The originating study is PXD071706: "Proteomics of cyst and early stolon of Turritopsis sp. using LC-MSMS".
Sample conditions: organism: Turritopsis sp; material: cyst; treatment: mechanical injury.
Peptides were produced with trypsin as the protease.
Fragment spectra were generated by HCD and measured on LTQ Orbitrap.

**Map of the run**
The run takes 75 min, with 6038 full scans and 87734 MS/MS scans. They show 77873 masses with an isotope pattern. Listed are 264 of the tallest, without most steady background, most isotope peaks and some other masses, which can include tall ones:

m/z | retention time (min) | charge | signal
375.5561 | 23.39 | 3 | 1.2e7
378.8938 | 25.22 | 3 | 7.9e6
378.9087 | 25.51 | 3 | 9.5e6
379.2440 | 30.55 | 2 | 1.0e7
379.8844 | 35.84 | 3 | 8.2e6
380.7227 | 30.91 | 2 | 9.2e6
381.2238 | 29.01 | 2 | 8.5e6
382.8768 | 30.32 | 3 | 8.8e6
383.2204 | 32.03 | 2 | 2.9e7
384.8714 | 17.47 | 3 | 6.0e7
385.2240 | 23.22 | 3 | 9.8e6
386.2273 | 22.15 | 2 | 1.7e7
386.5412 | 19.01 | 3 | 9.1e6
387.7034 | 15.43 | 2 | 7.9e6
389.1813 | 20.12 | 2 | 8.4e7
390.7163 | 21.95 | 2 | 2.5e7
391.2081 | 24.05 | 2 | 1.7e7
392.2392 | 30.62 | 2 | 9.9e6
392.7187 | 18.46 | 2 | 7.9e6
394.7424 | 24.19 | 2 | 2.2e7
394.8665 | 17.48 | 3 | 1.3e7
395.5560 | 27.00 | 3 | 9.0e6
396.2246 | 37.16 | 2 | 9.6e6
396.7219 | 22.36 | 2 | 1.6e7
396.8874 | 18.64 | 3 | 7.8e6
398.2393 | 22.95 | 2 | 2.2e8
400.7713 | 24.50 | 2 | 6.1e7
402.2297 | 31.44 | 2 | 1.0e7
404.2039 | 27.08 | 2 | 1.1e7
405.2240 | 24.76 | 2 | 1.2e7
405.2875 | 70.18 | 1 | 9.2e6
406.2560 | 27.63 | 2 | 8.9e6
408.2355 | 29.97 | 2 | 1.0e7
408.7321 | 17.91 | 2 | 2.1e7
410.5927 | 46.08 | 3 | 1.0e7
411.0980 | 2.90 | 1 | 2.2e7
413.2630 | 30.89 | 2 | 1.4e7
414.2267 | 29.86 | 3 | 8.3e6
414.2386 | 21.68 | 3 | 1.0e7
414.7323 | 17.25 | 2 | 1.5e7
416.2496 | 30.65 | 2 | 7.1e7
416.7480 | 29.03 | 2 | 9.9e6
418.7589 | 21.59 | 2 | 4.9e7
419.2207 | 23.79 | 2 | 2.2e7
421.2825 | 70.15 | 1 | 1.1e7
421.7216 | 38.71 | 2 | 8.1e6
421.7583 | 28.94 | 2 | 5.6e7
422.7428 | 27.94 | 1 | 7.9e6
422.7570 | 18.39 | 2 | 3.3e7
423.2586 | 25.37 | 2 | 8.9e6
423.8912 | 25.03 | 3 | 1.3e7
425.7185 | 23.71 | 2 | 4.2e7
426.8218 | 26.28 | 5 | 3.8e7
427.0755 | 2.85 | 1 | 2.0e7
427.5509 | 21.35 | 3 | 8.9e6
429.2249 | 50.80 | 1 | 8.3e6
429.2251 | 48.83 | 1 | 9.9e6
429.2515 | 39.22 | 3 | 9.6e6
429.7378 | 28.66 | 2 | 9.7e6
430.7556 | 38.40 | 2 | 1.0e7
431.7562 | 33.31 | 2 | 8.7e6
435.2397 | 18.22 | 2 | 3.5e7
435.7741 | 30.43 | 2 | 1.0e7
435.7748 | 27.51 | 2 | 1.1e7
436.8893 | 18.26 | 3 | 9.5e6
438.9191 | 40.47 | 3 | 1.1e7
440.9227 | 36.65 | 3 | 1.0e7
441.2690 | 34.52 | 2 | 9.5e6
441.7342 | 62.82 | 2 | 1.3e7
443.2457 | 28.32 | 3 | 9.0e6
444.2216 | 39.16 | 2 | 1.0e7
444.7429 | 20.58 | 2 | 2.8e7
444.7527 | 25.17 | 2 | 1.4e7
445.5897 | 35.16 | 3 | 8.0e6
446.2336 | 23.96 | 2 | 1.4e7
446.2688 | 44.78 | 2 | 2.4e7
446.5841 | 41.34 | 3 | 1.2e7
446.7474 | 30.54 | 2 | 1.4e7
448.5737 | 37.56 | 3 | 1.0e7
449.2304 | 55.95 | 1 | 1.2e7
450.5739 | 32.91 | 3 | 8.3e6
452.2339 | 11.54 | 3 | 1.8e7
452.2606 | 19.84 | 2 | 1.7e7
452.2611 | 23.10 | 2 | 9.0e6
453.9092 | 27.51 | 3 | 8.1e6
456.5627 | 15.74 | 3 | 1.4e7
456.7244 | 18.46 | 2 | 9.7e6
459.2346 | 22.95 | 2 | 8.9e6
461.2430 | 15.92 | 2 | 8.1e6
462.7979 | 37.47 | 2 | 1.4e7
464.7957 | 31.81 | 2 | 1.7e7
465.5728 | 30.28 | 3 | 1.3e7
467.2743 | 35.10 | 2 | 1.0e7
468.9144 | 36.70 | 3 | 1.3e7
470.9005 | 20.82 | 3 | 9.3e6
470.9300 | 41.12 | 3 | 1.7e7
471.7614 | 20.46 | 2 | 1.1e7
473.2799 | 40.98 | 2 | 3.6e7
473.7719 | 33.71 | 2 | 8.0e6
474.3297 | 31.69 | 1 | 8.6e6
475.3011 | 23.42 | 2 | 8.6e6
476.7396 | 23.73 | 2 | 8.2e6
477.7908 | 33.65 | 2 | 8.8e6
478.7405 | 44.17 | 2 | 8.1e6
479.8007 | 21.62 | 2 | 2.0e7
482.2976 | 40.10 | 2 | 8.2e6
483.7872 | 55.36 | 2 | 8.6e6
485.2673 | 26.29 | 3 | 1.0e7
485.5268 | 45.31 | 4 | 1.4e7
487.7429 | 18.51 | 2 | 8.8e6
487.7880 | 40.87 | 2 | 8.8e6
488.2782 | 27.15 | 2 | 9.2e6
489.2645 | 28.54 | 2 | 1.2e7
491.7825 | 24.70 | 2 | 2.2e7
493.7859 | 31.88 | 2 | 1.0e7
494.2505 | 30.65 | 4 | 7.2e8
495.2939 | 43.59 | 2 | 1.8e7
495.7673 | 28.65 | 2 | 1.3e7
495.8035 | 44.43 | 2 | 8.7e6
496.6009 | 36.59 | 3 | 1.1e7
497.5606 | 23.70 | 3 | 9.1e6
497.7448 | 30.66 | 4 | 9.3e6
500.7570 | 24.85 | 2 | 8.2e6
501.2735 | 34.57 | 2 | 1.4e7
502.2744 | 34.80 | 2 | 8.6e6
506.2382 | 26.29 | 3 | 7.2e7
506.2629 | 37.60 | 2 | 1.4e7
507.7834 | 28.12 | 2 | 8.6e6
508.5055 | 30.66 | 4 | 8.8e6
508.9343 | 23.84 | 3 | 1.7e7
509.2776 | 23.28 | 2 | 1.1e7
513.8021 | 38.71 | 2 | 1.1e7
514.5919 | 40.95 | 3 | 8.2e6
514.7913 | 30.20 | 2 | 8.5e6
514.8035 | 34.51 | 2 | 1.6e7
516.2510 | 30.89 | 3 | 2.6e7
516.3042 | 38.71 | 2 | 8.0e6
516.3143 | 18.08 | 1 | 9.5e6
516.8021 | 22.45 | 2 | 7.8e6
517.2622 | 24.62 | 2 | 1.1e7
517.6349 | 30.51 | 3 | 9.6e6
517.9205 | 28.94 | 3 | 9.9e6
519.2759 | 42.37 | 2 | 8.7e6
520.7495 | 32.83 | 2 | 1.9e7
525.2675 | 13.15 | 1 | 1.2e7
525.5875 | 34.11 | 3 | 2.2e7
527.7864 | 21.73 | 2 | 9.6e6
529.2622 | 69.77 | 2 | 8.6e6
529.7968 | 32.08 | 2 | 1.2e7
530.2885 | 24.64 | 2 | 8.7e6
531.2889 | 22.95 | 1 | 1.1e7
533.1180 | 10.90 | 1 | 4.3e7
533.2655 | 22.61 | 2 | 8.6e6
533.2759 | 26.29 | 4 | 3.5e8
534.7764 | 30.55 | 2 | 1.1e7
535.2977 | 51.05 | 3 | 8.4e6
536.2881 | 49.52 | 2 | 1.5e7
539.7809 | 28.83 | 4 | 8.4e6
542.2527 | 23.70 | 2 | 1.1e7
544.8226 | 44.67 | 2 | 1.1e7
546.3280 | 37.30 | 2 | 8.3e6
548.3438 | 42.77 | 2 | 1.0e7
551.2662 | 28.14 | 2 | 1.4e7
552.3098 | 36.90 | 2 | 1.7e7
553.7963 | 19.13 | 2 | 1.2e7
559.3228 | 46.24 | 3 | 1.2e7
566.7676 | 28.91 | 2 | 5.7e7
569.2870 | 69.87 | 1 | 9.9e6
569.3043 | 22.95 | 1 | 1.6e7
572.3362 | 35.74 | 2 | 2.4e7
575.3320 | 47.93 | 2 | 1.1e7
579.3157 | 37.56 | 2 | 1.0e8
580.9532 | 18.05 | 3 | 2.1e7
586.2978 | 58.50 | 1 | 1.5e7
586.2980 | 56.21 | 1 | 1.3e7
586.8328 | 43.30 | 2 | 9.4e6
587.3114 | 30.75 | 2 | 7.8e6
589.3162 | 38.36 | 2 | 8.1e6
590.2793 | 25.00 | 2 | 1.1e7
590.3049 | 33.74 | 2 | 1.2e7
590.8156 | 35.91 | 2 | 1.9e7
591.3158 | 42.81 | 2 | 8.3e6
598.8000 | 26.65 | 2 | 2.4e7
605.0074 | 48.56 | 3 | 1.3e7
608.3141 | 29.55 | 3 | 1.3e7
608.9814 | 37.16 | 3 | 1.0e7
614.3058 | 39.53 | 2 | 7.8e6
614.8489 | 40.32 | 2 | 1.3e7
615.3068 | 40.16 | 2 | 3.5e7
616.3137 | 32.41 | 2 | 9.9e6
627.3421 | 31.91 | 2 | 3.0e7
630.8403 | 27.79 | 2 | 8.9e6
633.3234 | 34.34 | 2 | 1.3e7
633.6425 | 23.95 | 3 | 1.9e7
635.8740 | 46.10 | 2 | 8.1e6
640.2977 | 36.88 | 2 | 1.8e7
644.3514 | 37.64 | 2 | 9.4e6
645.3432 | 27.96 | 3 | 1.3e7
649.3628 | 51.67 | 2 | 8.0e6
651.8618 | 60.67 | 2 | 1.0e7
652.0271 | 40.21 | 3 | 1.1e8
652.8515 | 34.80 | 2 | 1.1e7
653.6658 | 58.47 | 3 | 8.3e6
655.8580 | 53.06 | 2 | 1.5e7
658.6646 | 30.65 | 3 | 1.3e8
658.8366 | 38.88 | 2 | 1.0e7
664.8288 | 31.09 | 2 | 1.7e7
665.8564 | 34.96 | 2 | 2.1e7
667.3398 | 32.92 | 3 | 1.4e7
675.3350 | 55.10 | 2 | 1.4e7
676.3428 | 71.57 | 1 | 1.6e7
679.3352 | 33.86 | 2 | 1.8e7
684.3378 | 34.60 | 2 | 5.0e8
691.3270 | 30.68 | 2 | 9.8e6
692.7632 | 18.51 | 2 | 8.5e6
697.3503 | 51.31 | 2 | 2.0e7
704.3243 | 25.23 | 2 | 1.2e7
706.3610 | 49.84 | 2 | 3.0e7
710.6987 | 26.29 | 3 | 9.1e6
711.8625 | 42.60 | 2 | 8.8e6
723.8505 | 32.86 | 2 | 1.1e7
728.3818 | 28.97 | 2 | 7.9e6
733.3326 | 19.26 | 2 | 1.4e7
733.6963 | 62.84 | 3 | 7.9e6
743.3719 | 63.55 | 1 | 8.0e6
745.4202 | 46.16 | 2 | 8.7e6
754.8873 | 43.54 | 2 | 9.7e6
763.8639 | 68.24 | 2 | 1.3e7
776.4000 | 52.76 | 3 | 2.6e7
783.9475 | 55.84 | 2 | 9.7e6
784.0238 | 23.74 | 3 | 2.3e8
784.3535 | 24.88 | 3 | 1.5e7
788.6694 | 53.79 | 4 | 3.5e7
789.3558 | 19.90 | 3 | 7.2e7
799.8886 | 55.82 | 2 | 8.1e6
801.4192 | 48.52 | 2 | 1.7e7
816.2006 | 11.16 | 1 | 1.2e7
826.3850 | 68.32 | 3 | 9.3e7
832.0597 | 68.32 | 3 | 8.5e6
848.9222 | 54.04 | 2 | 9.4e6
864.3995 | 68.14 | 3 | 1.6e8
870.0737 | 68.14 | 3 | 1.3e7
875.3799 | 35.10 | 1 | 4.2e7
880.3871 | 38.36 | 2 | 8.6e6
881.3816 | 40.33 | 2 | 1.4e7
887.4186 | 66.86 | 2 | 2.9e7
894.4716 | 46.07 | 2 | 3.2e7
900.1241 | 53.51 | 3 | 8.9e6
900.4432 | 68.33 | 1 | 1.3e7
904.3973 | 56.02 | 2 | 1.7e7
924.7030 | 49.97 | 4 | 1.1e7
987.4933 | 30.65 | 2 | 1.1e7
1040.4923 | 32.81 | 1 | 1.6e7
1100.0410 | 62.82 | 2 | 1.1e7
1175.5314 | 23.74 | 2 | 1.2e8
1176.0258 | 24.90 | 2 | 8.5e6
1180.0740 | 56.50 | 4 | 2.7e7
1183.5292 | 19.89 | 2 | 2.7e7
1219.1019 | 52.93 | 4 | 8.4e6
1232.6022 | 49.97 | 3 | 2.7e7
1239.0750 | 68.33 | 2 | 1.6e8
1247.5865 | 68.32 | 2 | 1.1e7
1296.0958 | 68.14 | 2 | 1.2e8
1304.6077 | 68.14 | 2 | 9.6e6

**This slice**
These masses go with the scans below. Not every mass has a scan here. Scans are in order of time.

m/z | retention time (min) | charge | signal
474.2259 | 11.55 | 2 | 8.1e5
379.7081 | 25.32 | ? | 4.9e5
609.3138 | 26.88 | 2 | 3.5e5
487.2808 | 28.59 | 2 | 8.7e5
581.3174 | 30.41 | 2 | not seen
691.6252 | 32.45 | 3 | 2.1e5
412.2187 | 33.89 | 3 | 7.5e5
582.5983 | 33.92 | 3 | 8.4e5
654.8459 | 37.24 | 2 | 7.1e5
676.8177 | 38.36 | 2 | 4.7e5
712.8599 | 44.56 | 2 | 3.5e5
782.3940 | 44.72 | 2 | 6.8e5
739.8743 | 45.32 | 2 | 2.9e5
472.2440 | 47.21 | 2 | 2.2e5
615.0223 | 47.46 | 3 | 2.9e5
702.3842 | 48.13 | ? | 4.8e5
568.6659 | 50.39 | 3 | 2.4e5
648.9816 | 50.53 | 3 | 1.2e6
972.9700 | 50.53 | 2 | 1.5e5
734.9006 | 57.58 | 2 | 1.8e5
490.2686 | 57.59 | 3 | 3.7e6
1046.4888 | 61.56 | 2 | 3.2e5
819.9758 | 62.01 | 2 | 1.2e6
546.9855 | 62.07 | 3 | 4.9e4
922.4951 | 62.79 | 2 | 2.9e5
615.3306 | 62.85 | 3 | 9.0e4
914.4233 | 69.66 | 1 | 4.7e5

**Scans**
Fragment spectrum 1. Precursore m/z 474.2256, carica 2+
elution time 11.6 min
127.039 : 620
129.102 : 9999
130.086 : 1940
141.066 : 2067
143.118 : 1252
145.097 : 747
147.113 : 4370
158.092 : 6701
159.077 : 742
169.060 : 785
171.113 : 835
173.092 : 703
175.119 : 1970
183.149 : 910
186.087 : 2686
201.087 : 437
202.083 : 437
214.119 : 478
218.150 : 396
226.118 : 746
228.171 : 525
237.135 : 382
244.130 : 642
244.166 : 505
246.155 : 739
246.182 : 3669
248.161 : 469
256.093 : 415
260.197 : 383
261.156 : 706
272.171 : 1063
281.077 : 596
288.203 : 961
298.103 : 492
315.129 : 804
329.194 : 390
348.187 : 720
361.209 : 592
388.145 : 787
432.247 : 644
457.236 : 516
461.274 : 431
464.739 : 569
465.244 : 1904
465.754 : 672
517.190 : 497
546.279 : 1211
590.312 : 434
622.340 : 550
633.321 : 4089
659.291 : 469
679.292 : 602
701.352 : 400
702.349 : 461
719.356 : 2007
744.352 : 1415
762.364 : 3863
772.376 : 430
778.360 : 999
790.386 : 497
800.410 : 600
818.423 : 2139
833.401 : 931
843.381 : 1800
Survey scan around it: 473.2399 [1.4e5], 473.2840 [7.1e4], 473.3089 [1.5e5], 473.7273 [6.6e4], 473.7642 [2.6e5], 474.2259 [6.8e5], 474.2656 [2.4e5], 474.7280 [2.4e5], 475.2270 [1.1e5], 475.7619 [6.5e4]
Fragment assignments:
147.113 y1+ +K
246.182 y2+ +V
361.209 y3+ +D
432.247 y4+ +A
633.321 y6+ +SN
762.364 y7+ +E
833.401 y8+ +A
186.087 b2+ +NA
315.129 b3+ +E
129.102 y1-H2O+
130.086 y1-NH3+
228.171 y2-H2O+
744.352 y7-H2O+
169.060 b2-NH3+
298.103 b3-NH3+
158.092 a2+
173.092 internal AE-CO
201.087 internal AE
202.083 internal SN
388.145 internal SNAD
Assignment: NAESNADVK
How sure: high, 99%

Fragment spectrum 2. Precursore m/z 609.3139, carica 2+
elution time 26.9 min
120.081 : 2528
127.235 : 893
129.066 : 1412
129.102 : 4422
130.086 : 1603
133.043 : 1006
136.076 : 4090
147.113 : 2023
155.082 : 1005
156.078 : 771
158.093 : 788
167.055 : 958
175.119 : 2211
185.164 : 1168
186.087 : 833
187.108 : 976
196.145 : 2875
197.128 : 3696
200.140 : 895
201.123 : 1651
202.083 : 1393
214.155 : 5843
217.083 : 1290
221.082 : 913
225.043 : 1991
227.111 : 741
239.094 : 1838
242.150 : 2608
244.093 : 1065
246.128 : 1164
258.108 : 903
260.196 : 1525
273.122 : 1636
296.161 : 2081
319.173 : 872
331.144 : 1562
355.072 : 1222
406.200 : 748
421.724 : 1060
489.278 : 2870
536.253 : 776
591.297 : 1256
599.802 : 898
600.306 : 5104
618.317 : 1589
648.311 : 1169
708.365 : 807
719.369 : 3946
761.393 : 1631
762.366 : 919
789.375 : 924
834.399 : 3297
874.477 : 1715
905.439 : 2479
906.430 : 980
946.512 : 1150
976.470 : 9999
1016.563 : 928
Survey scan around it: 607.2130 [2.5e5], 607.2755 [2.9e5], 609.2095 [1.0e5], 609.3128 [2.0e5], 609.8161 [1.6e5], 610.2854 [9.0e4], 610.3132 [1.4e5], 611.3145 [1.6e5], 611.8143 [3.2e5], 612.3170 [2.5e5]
Fragment assignments:
175.119 y1+ +R
319.173 y3+ +SG
489.278 y5+ +GL
618.317 y6+ +E
719.369 y7+ +T
834.399 y8+ +D
905.439 y9+ +A
976.470 y10+ +A
242.150 b2+ +QI
600.306 b6+
158.093 y1-NH3+
296.161 b3-NH3+
214.155 a2+
201.123 internal LS
217.083 internal DT
258.108 internal AAD
Assignment: QIAADTEGLSGR
How sure: high, 99%

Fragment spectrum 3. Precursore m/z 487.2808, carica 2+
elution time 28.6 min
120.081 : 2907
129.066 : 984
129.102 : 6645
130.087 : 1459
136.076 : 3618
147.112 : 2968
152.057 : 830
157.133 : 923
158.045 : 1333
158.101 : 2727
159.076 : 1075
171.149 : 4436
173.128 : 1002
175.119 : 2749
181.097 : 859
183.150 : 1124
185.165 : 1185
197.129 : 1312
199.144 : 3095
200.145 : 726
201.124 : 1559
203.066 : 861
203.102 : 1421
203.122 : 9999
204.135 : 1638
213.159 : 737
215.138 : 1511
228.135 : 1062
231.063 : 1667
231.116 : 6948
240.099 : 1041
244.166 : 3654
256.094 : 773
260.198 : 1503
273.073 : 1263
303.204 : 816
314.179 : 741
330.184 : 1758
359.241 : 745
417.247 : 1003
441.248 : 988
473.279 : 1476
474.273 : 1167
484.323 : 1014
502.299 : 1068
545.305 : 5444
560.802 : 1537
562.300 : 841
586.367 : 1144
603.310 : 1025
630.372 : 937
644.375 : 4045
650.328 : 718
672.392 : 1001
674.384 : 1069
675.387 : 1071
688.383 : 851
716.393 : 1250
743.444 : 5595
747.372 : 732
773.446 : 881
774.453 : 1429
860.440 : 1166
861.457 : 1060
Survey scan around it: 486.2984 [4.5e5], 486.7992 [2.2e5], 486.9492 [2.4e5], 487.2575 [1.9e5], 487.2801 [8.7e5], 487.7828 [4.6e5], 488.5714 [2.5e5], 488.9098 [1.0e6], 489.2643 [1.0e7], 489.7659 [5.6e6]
Fragment assignments:
147.112 y1+ +K
204.135 y2+ +G
303.204 y3+ +V
417.247 y5+ +GG
545.305 y7+ +GA
644.375 y8+ +V
743.444 y9+ +V
231.116 b2+ +MV
330.184 b3+ +V
129.102 y1-H2O+
130.087 y1-NH3+
314.179 y8-NH3++
203.122 a2+
228.135 internal VGA
Assignment: MVVVGAGGVGK
How sure: high, 99%

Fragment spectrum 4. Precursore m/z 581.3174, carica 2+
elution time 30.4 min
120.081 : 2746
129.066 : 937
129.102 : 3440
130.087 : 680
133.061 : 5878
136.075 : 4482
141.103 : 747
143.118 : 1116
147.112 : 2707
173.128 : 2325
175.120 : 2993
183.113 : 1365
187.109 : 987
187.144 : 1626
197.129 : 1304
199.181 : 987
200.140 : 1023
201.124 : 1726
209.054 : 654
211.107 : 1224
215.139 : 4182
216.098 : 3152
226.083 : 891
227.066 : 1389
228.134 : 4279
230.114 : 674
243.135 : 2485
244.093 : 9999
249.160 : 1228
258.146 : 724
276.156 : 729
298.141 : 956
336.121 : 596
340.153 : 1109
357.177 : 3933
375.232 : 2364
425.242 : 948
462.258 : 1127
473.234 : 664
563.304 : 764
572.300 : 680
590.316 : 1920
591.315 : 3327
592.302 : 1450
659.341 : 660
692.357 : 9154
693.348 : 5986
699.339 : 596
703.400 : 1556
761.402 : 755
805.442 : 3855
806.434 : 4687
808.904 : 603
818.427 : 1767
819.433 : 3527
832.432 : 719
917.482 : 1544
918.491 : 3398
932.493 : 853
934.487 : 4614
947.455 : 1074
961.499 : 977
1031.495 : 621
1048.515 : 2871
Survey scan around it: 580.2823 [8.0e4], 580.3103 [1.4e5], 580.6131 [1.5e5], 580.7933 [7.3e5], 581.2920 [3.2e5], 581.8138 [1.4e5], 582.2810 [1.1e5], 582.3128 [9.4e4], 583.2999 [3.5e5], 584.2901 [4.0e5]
Fragment assignments:
175.120 y1+ +R
375.232 y3+ +SI
591.315 y5+ +TD
692.357 y6+ +T
805.442 y7+ +I
934.487 y8+ +E
1048.515 y9+ +N
228.134 b2+ +IN
357.177 b3+ +E
473.234 y4-NH3+
1031.495 y9-NH3+
211.107 b2-NH3+
340.153 b3-NH3+
200.140 a2+
572.300 prec-H2O++
Assignment: INEITTDSIR
How sure: fairly high, 90%

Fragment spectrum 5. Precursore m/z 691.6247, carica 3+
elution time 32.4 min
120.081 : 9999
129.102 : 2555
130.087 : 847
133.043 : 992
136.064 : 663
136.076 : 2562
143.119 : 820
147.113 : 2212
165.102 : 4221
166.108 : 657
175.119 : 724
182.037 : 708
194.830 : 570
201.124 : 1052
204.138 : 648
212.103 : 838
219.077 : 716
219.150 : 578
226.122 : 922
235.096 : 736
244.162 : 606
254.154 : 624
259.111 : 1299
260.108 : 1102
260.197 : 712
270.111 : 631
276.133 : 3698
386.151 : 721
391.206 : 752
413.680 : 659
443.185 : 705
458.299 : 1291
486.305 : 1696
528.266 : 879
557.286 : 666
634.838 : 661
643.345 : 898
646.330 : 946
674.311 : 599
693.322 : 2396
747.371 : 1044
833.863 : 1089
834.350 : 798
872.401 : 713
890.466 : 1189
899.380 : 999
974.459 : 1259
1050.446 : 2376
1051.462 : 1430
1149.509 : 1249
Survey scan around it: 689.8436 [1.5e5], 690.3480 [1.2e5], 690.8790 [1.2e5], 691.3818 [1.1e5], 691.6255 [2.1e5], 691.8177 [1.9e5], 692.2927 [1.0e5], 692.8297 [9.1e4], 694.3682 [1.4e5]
Fragment assignments:
147.113 y1+ +K
486.305 y4+ +PNK
646.330 y5+ +C(cam)
1050.446 y8+ +C(cam)DE
1149.509 y9+ +V
833.863 y13++
899.380 y14++ +M
276.133 b2+ +FQ
129.102 y1-H2O+
130.087 y1-NH3+
872.401 y7-H2O+
259.111 b2-NH3+
212.103 internal PN
260.108 internal QM
120.081 imm. F
133.043 imm. C(cam)
Assignment: FQMMQEEVC(cam)DEC(cam)PNKK
How sure: fairly high, 90%

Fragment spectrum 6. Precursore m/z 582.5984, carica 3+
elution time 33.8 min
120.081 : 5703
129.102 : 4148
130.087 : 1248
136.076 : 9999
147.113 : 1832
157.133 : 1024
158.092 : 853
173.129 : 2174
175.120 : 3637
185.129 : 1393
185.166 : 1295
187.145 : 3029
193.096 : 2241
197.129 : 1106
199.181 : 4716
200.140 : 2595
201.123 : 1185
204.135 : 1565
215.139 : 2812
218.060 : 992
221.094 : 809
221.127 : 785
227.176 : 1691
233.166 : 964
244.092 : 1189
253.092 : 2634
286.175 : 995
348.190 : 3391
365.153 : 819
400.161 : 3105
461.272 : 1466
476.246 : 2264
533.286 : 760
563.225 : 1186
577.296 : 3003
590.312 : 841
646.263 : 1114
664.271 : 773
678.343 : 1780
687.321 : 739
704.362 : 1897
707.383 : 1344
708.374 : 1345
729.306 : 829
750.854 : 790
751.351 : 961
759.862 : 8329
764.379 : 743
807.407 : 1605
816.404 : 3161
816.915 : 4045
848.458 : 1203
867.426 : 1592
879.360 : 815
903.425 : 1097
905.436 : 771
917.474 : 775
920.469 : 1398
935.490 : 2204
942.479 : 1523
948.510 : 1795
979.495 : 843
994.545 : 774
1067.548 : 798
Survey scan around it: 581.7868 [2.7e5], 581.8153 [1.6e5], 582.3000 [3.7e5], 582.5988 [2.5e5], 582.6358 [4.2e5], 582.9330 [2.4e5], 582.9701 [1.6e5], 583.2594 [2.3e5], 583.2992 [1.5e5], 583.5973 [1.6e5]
Fragment assignments: no assignments
Assignment: none found

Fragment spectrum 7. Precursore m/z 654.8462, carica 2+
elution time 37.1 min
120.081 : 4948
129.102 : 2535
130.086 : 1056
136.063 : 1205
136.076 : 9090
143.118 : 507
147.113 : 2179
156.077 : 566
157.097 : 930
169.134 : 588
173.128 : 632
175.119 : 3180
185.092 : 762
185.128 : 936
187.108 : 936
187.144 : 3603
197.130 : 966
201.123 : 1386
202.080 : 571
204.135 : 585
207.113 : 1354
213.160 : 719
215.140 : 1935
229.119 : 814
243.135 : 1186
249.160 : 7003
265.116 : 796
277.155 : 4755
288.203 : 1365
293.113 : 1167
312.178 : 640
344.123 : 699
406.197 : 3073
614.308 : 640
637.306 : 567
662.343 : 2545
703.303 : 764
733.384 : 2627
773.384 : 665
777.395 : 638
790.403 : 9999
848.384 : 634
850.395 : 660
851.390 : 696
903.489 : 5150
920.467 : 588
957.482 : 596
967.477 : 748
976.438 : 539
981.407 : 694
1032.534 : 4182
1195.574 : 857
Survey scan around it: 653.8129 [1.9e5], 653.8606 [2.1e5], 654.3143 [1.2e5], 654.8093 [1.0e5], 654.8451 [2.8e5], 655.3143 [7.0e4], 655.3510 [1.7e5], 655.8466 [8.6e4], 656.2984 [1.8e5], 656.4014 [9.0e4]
Fragment assignments:
175.119 y1+ +R
288.203 y2+ +I
662.343 y6+
733.384 y7+ +A
790.403 y8+ +G
903.489 y9+ +I
1032.534 y10+ +E
277.155 b2+ +LY
406.197 b3+ +E
773.384 y8-NH3+
249.160 a2+
215.140 internal EI-CO
243.135 internal EI
265.116 internal YE-CO
293.113 internal YE
136.076 imm. Y
Assignment: LYEIGAGTSEIR
How sure: high, 99%

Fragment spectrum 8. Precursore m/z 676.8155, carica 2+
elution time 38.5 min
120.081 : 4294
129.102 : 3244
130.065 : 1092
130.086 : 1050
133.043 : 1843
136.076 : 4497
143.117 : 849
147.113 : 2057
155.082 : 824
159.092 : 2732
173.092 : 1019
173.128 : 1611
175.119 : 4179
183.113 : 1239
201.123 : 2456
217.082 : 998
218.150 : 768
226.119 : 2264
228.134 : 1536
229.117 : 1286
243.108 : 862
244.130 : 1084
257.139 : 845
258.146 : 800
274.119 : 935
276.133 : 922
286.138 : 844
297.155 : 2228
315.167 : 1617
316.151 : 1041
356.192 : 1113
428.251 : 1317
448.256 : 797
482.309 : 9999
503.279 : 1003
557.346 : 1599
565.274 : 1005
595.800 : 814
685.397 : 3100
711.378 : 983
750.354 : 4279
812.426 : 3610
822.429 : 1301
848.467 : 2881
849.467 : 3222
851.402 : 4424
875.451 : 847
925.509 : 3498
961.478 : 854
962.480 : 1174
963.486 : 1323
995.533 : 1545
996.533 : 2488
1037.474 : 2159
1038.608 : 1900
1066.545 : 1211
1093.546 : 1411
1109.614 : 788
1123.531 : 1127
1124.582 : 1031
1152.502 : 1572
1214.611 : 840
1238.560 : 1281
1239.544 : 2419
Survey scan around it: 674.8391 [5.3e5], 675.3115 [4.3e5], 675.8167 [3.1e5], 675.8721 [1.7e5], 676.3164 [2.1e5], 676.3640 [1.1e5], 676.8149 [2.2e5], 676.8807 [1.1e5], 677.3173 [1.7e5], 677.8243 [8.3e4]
Fragment assignments:
175.119 y1+ +R
565.274 y4+ +FQD
750.354 y6+ +GQ
851.402 y7+ +T
1037.474 y8+ +W
1152.502 y9+ +D
1239.544 y10+ +S
201.123 b2+ +IS
316.151 b3+ +D
183.113 b2-H2O+
173.128 a2+
120.081 imm. F
159.092 imm. W
Assignment: ISDWTGQFQDR
How sure: high, 99%

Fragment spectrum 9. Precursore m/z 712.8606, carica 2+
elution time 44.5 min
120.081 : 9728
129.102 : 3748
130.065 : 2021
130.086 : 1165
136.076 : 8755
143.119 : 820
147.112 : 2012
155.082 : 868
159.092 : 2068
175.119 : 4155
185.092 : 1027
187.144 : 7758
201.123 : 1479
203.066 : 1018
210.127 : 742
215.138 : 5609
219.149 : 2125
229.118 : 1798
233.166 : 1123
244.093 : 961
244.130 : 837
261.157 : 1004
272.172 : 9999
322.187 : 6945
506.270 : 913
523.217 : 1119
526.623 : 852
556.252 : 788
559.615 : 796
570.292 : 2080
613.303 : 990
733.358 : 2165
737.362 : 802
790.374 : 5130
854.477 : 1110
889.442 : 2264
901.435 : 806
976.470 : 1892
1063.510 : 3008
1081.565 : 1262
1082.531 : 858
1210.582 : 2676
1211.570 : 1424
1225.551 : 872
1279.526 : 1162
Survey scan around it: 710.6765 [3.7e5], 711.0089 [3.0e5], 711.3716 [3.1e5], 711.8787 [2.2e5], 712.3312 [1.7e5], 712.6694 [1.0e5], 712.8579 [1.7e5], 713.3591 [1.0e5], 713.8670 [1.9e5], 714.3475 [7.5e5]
Fragment assignments:
147.112 y1+ +K
523.217 y4+ +ESC(cam)
733.358 y6+ +PL
790.374 y7+ +G
889.442 y8+ +V
976.470 y9+ +S
1063.510 y10+ +S
1210.582 y11+ +F
215.138 b2+ +TL
129.102 y1-H2O+
130.086 y1-NH3+
187.144 a2+
155.082 internal GP
233.166 internal LF-CO
244.130 internal SVG
261.157 internal LF
120.081 imm. F
Assignment: TLFSSVGPLESC(cam)K
How sure: high, 99%

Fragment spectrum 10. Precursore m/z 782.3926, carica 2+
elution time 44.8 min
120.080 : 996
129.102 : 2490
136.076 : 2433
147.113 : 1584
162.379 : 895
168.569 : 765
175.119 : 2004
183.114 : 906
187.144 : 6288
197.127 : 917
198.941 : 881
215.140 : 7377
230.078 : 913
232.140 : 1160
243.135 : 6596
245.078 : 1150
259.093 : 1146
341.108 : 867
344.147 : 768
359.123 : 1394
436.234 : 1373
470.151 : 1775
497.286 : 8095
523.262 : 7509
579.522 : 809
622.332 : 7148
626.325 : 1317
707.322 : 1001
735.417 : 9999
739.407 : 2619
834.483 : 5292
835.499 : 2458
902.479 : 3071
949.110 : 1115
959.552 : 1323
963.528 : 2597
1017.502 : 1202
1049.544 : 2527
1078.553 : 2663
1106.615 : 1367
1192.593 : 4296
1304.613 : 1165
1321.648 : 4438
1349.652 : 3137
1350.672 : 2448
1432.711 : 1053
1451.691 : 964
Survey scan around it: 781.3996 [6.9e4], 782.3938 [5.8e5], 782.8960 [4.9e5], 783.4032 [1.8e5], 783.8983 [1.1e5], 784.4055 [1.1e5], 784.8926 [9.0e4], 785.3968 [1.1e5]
Fragment assignments:
175.119 y1+ +R
232.140 y2+ +G
436.234 y4+ +GF
523.262 y5+ +S
622.332 y6+ +V
735.417 y7+ +L
834.483 y8+ +V
963.528 y9+ +E
1078.553 y10+ +D
1192.593 y11+ +N
1321.648 y12+ +E
243.135 b2+ +IE
1304.613 y12-NH3+
215.140 a2+
230.078 internal ND
245.078 internal DE
259.093 internal EE
341.108 internal END-H2O
344.147 internal DEV
359.123 internal END
120.080 imm. F
Assignment: IEENDEVLVSGFGR
How sure: high, 99%

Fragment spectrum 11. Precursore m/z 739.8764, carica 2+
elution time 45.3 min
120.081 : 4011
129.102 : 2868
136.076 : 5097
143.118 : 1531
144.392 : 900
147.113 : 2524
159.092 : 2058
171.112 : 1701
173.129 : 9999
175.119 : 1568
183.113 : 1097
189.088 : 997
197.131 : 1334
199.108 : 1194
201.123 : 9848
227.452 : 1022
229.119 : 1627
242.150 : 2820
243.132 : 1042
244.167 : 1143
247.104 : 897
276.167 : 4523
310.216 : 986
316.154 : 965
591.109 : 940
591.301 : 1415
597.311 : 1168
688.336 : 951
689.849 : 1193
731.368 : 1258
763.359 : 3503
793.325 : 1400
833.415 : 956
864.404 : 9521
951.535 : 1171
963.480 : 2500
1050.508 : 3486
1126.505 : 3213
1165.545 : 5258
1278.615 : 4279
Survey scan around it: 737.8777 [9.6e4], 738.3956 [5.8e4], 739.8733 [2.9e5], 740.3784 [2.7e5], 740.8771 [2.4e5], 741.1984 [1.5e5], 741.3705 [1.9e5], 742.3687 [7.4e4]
Fragment assignments:
175.119 y1+ +R
276.167 y2+ +T
591.301 y5+ +LSD
763.359 y7+ +GD
864.404 y8+ +T
963.480 y9+ +V
1050.508 y10+ +S
1165.545 y11+ +D
1278.615 y12+ +L
201.123 b2+ +TV
688.336 y6-H2O+
183.113 b2-H2O+
173.129 a2+
731.368 prec-NH3++
229.119 internal LD
Assignment: TVLDSVTGDLSDTR
How sure: high, 99%

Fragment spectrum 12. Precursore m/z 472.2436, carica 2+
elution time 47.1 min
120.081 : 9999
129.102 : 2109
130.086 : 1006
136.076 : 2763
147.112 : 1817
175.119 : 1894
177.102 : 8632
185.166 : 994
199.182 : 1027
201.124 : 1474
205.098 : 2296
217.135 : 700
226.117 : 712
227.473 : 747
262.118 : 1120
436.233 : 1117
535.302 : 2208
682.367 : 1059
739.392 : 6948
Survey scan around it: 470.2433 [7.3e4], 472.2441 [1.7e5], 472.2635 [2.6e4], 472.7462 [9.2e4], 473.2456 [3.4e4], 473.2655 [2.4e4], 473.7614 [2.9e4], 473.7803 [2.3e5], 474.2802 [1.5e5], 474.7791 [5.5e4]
Fragment assignments:
175.119 y1+ +R
436.233 y3+ +NF
535.302 y4+ +V
682.367 y5+ +F
739.392 y6+ +G
205.098 b2+ +GF
262.118 b3+ +G
177.102 a2+
120.081 imm. F
Assignment: GFGFVNFR
How sure: high, 99%

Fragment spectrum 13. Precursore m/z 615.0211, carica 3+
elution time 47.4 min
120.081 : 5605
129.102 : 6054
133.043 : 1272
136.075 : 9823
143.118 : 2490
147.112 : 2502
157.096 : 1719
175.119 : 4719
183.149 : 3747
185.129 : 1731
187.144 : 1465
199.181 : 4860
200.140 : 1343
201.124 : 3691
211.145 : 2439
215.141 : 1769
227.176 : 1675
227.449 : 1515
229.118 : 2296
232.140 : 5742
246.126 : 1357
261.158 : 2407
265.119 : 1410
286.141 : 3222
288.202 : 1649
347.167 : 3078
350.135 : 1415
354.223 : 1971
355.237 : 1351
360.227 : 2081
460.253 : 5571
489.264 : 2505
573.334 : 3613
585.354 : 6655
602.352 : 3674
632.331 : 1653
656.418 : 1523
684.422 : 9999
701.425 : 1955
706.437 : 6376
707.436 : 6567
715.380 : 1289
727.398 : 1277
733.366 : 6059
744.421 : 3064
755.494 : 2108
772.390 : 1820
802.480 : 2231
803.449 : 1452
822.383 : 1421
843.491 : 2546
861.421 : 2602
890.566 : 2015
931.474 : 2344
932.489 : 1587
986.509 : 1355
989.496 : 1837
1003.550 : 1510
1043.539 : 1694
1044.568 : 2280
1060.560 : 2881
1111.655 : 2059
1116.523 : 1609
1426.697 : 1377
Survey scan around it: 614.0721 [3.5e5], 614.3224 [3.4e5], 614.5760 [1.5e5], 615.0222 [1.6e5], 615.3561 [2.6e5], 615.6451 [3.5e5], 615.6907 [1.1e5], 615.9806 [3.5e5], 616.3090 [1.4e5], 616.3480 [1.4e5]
Fragment assignments:
147.112 y1+ +K
261.158 y3+ +GG
360.227 y4+ +V
489.264 y5+ +E
602.352 y6+ +L
701.425 y7+ +V
802.480 y8+ +T
1003.550 y10+ +SN
1060.560 y11+ +G
585.354 b5+
684.422 b6+ +V
129.102 y1-H2O+
986.509 y10-NH3+
1043.539 y11-NH3+
175.119 b3-H2O++
286.141 internal EVG
120.081 imm. F
Assignment: RLPFAVVGSNTVLEVGGK
How sure: high, 99%

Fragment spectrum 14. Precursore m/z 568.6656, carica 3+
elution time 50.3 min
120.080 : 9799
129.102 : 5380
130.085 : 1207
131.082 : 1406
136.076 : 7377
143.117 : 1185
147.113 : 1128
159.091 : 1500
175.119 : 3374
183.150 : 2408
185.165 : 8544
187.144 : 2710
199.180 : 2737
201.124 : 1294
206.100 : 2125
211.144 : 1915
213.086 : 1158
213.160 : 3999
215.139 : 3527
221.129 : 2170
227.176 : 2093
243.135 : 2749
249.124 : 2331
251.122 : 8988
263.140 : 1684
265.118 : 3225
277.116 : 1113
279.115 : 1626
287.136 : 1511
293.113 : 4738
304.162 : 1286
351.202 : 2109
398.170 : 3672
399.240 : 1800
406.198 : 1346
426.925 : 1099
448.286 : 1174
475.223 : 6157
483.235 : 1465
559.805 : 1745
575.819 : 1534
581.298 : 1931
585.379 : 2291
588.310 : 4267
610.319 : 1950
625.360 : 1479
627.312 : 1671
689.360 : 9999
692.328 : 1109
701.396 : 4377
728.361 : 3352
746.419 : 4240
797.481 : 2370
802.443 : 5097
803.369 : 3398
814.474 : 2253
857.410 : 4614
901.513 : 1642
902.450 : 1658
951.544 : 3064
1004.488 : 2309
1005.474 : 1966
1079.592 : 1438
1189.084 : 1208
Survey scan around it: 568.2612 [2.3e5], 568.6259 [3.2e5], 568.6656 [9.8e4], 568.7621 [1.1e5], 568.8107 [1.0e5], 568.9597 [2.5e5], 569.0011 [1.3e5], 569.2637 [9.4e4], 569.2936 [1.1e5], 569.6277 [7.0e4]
Fragment assignments:
175.119 y1+ +R
701.396 y6+
351.202 y6++
814.474 y7+ +L
951.544 y8+ +H
1079.592 y9+ +Q
575.819 y10++ +A
625.360 y11++ +V
746.419 y13++ +LE
213.160 b2+ +LV
185.165 a2+
Assignment: LVLEVAQHLGE(me)NIVR
How sure: fairly high, 85%

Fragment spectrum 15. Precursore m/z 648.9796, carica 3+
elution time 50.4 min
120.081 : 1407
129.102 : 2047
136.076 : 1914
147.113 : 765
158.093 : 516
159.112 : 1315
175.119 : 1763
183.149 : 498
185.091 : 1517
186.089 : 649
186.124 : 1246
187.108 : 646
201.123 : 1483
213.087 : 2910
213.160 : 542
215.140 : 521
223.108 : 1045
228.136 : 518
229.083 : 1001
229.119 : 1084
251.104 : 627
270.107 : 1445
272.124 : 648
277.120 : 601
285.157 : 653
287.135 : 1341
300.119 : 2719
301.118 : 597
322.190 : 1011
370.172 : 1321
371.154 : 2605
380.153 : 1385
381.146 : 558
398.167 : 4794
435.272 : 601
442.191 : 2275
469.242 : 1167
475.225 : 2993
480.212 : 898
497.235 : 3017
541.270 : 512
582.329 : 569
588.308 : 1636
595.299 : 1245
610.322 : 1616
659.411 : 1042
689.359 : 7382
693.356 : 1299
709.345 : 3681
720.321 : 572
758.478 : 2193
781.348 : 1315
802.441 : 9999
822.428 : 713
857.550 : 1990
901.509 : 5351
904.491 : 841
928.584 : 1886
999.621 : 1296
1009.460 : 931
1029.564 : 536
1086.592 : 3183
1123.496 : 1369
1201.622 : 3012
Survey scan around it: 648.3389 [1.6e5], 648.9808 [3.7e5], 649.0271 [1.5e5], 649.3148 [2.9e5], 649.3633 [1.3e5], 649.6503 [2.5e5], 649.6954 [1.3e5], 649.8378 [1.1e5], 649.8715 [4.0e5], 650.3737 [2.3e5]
Fragment assignments:
175.119 y1+ +R
322.190 y2+ +F
435.272 y3+ +L
595.299 y4+ +C(cam)
709.345 y5+ +N
822.428 y6+ +I
187.108 b2+ +SV
781.348 b7+
1009.460 b9+ +LD
1123.496 b10+ +N
158.093 y1-NH3+
159.112 a2+
120.081 imm. F
Assignment: SVLHNDDLDNINC(cam)LFR
How sure: high, 99%

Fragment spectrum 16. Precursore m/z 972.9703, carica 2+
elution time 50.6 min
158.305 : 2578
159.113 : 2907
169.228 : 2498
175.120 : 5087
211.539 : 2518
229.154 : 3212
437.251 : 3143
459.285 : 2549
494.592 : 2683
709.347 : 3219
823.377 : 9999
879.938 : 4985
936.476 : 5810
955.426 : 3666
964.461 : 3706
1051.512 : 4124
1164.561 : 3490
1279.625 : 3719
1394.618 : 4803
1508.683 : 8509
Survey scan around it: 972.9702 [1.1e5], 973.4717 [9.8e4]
Fragment assignments:
175.120 y1+ +R
709.347 y5+
936.476 y7+ +NI
1051.512 y8+ +D
1279.625 y10+ +DL
1508.683 y12+ +ND
823.377 y13++ +H
437.251 b4+
159.113 a2+
964.461 prec-NH3++
Assignment: SVLHNDDLDNINC(cam)LFR
How sure: high, 99%

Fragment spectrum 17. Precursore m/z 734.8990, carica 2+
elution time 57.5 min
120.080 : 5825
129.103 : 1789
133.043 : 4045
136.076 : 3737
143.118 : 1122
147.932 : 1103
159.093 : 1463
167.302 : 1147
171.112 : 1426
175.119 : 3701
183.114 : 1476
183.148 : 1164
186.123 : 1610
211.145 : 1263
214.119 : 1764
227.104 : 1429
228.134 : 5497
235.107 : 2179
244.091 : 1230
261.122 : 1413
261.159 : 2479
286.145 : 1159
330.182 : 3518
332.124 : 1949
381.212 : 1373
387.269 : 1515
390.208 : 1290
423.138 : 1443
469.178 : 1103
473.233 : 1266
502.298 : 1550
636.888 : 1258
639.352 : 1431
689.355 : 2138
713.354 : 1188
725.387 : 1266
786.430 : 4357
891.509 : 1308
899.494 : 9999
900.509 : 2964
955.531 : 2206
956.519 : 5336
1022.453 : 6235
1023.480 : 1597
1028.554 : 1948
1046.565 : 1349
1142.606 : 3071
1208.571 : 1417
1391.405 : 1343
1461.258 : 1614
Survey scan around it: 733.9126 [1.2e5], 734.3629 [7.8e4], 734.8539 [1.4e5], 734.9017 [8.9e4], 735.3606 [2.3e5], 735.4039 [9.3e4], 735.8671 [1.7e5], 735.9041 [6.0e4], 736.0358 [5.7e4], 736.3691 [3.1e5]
Fragment assignments:
175.119 y1+ +R
387.269 y3+ +LV
502.298 y4+ +D
639.352 y5+ +H
786.430 y6+ +F
899.494 y7+ +I
1028.554 y8+ +E
1142.606 y9+ +N
228.134 b2+ +IN
120.080 imm. F
Assignment: INVNEIFHDLVR
How sure: high, 99%

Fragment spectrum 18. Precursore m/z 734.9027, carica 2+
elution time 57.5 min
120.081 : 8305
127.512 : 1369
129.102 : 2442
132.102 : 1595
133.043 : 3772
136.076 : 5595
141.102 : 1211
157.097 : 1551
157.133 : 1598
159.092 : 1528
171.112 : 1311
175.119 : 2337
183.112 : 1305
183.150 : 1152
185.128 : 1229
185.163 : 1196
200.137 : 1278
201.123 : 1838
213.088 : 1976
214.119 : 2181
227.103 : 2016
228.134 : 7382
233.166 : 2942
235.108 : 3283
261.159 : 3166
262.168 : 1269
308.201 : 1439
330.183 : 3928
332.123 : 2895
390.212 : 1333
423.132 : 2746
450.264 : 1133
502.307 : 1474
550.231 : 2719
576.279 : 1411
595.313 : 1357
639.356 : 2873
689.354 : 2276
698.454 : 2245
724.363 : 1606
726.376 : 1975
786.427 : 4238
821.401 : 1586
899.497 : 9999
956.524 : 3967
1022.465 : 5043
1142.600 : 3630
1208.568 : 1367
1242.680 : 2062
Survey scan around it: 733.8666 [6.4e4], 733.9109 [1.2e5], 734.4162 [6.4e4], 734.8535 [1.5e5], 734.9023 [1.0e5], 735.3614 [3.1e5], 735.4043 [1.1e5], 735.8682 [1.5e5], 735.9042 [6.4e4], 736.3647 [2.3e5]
Same precursor as scan 17 and at about the same time. The peaks in common include scan 17's b2+, y1+, y4+, y5+, y6+, y7+ and y9+.
Fragment assignments:
175.119 y1+ +R
502.307 y4+ +DLV
639.356 y5+ +H
786.427 y6+ +F
899.497 y7+ +I
450.264 y7++
1142.600 y9+ +NE
228.134 b2+ +IN
200.137 a2+
726.376 prec-NH3++
120.081 imm. F
Assignment: INVNEIFHDLVR
How sure: high, 99%

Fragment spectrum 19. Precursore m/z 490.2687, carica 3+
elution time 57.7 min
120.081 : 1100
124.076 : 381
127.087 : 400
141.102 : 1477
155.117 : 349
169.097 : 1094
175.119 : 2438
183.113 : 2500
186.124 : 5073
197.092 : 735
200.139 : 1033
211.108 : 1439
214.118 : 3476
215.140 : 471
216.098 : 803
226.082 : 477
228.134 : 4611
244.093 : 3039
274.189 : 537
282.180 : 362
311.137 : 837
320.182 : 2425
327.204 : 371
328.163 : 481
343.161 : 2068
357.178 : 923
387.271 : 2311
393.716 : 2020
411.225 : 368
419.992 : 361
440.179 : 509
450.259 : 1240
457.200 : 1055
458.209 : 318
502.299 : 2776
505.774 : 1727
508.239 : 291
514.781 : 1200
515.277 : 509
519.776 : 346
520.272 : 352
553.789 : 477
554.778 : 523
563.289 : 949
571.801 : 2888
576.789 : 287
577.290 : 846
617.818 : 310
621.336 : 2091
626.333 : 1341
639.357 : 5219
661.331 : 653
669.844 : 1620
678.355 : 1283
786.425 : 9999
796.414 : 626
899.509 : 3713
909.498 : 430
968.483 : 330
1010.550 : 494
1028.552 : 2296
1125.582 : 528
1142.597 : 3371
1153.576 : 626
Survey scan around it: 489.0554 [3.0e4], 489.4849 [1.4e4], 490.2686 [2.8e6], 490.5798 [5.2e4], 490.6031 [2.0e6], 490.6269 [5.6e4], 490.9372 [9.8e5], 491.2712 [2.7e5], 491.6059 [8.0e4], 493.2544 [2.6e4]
The same neutral mass as scan 17, at another charge and at about the same time. The peaks in common include that scan's y1+, y3+, y4+, y5+, y6+, y7+, y8+ and y9+.
Fragment assignments:
175.119 y1+ +R
274.189 y2+ +V
387.271 y3+ +L
502.299 y4+ +D
639.357 y5+ +H
320.182 y5++
786.425 y6+ +F
393.716 y6++
899.509 y7+ +I
450.259 y7++
1028.552 y8+ +E
514.781 y8++
1142.597 y9+ +N
571.801 y9++
621.336 y10++ +V
678.355 y11++ +N
228.134 b2+ +IN
327.204 b3+ +V
1010.550 y8-H2O+
505.774 y8-H2O++
563.289 y9-NH3++
669.844 y11-NH3++
211.108 b2-NH3+
200.139 a2+
186.124 internal NV-CO
214.118 internal NV
216.098 internal NE-CO
226.082 internal NE-H2O
244.093 internal NE
328.163 internal NVN
343.161 internal VNE
357.178 internal NEI
120.081 imm. F
Assignment: INVNEIFHDLVR
How sure: high, 99%

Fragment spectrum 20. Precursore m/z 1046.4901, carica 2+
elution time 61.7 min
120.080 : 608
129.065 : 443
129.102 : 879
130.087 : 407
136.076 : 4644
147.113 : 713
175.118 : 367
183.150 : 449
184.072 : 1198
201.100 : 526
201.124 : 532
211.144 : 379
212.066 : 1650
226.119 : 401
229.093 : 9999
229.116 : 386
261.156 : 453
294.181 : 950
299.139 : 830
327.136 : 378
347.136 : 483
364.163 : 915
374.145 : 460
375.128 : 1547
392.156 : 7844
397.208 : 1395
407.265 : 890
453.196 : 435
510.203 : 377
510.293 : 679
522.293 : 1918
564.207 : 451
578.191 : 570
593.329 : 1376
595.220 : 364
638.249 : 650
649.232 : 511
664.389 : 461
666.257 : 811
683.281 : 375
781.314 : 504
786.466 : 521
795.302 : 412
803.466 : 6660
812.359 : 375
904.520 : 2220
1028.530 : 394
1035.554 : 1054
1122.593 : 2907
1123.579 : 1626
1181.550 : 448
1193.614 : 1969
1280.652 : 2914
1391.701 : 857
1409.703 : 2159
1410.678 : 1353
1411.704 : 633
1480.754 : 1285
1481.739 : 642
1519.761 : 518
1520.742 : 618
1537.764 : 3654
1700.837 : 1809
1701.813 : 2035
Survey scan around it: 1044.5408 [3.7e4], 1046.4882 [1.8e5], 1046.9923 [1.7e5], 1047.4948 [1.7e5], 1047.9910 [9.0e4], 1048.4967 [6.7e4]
Fragment assignments: no assignments
Assignment: unassigned

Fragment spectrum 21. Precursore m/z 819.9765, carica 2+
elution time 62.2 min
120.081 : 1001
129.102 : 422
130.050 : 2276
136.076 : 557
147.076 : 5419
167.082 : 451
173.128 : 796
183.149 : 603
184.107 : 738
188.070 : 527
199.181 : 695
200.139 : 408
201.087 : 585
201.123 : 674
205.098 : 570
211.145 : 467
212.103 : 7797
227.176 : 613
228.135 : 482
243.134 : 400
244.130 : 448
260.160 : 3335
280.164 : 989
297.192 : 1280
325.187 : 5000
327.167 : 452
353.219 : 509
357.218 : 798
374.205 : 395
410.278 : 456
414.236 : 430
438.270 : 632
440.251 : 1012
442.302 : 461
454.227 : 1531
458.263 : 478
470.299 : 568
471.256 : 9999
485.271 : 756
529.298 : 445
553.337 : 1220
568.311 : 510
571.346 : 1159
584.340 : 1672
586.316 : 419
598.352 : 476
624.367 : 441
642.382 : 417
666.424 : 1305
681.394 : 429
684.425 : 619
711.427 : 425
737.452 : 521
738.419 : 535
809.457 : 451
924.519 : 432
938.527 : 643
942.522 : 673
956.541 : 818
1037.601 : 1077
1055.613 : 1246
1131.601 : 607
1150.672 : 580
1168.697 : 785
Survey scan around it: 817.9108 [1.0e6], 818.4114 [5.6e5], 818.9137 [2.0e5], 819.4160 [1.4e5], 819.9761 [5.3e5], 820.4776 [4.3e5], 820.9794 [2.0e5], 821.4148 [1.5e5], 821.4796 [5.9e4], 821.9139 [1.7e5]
Fragment assignments:
147.076 y1+ +Q
260.160 y2+ +I
374.205 y3+ +N
471.256 y4+ +P
584.340 y5+ +L
227.176 b2+ +LL
470.299 b5+ +SGV
571.346 b6+ +T
684.425 b7+ +I
956.541 b11+
1055.613 b12+ +V
1168.697 b13+ +L
130.050 y1-NH3+
243.134 y2-NH3+
454.227 y4-NH3+
353.219 b4-H2O+
553.337 b6-H2O+
666.424 b7-H2O+
737.452 b8-H2O+
938.527 b11-H2O+
1037.601 b12-H2O+
199.181 a2+
442.302 a5+
173.128 internal LS-CO
183.149 internal LP-CO
184.107 internal PN-CO
200.139 internal NI-CO
201.123 internal LS
211.145 internal LP
212.103 internal PN
228.135 internal NI
244.130 internal SGV
325.187 internal LPN
438.270 internal LPNI
Assignment: LLSGVTIASGGVLPNIQ
How sure: high, 99%

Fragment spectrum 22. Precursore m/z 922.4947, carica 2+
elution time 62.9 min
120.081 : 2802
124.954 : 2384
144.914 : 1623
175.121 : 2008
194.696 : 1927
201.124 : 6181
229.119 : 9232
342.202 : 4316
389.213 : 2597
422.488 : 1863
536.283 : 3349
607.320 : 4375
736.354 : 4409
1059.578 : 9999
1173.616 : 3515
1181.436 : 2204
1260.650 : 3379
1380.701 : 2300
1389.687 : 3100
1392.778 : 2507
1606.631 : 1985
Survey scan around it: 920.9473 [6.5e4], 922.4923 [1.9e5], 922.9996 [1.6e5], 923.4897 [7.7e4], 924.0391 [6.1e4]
Fragment assignments:
389.213 y4+
536.283 y5+ +F
607.320 y6+ +A
736.354 y7+ +E
1059.578 y10+ +PLL
1173.616 y11+ +N
1260.650 y12+ +S
1389.687 y13+ +E
229.119 b2+ +DI
342.202 b3+ +I
201.124 a2+
120.081 imm. F
Assignment: DIILESNPLLEAFGNAK
How sure: fairly high, 90%

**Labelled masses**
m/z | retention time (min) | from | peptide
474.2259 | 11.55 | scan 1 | NAESNADVK
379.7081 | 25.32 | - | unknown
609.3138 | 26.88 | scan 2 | QIAADTEGLSGR
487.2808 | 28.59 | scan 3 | MVVVGAGGVGK
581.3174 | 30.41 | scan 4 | INEITTDSIR
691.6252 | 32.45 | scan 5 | FQMMQEEVC(cam)DEC(cam)PNKK
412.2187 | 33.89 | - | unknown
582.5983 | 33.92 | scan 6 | unknown
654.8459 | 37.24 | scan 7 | LYEIGAGTSEIR
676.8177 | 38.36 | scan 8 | ISDWTGQFQDR
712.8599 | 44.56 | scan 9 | TLFSSVGPLESC(cam)K
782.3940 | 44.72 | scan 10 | IEENDEVLVSGFGR
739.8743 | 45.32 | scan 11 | TVLDSVTGDLSDTR
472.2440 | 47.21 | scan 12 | GFGFVNFR
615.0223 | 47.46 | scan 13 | RLPFAVVGSNTVLEVGGK
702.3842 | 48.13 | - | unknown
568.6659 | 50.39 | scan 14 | LVLEVAQHLGE(me)NIVR
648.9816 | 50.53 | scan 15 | SVLHNDDLDNINC(cam)LFR
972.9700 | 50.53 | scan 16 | SVLHNDDLDNINC(cam)LFR
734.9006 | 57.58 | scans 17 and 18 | INVNEIFHDLVR
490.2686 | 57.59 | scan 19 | INVNEIFHDLVR
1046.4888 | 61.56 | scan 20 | unknown
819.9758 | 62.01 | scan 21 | LLSGVTIASGGVLPNIQ
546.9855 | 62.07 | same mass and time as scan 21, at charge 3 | LLSGVTIASGGVLPNIQ
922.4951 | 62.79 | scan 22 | DIILESNPLLEAFGNAK
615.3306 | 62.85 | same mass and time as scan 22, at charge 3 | DIILESNPLLEAFGNAK
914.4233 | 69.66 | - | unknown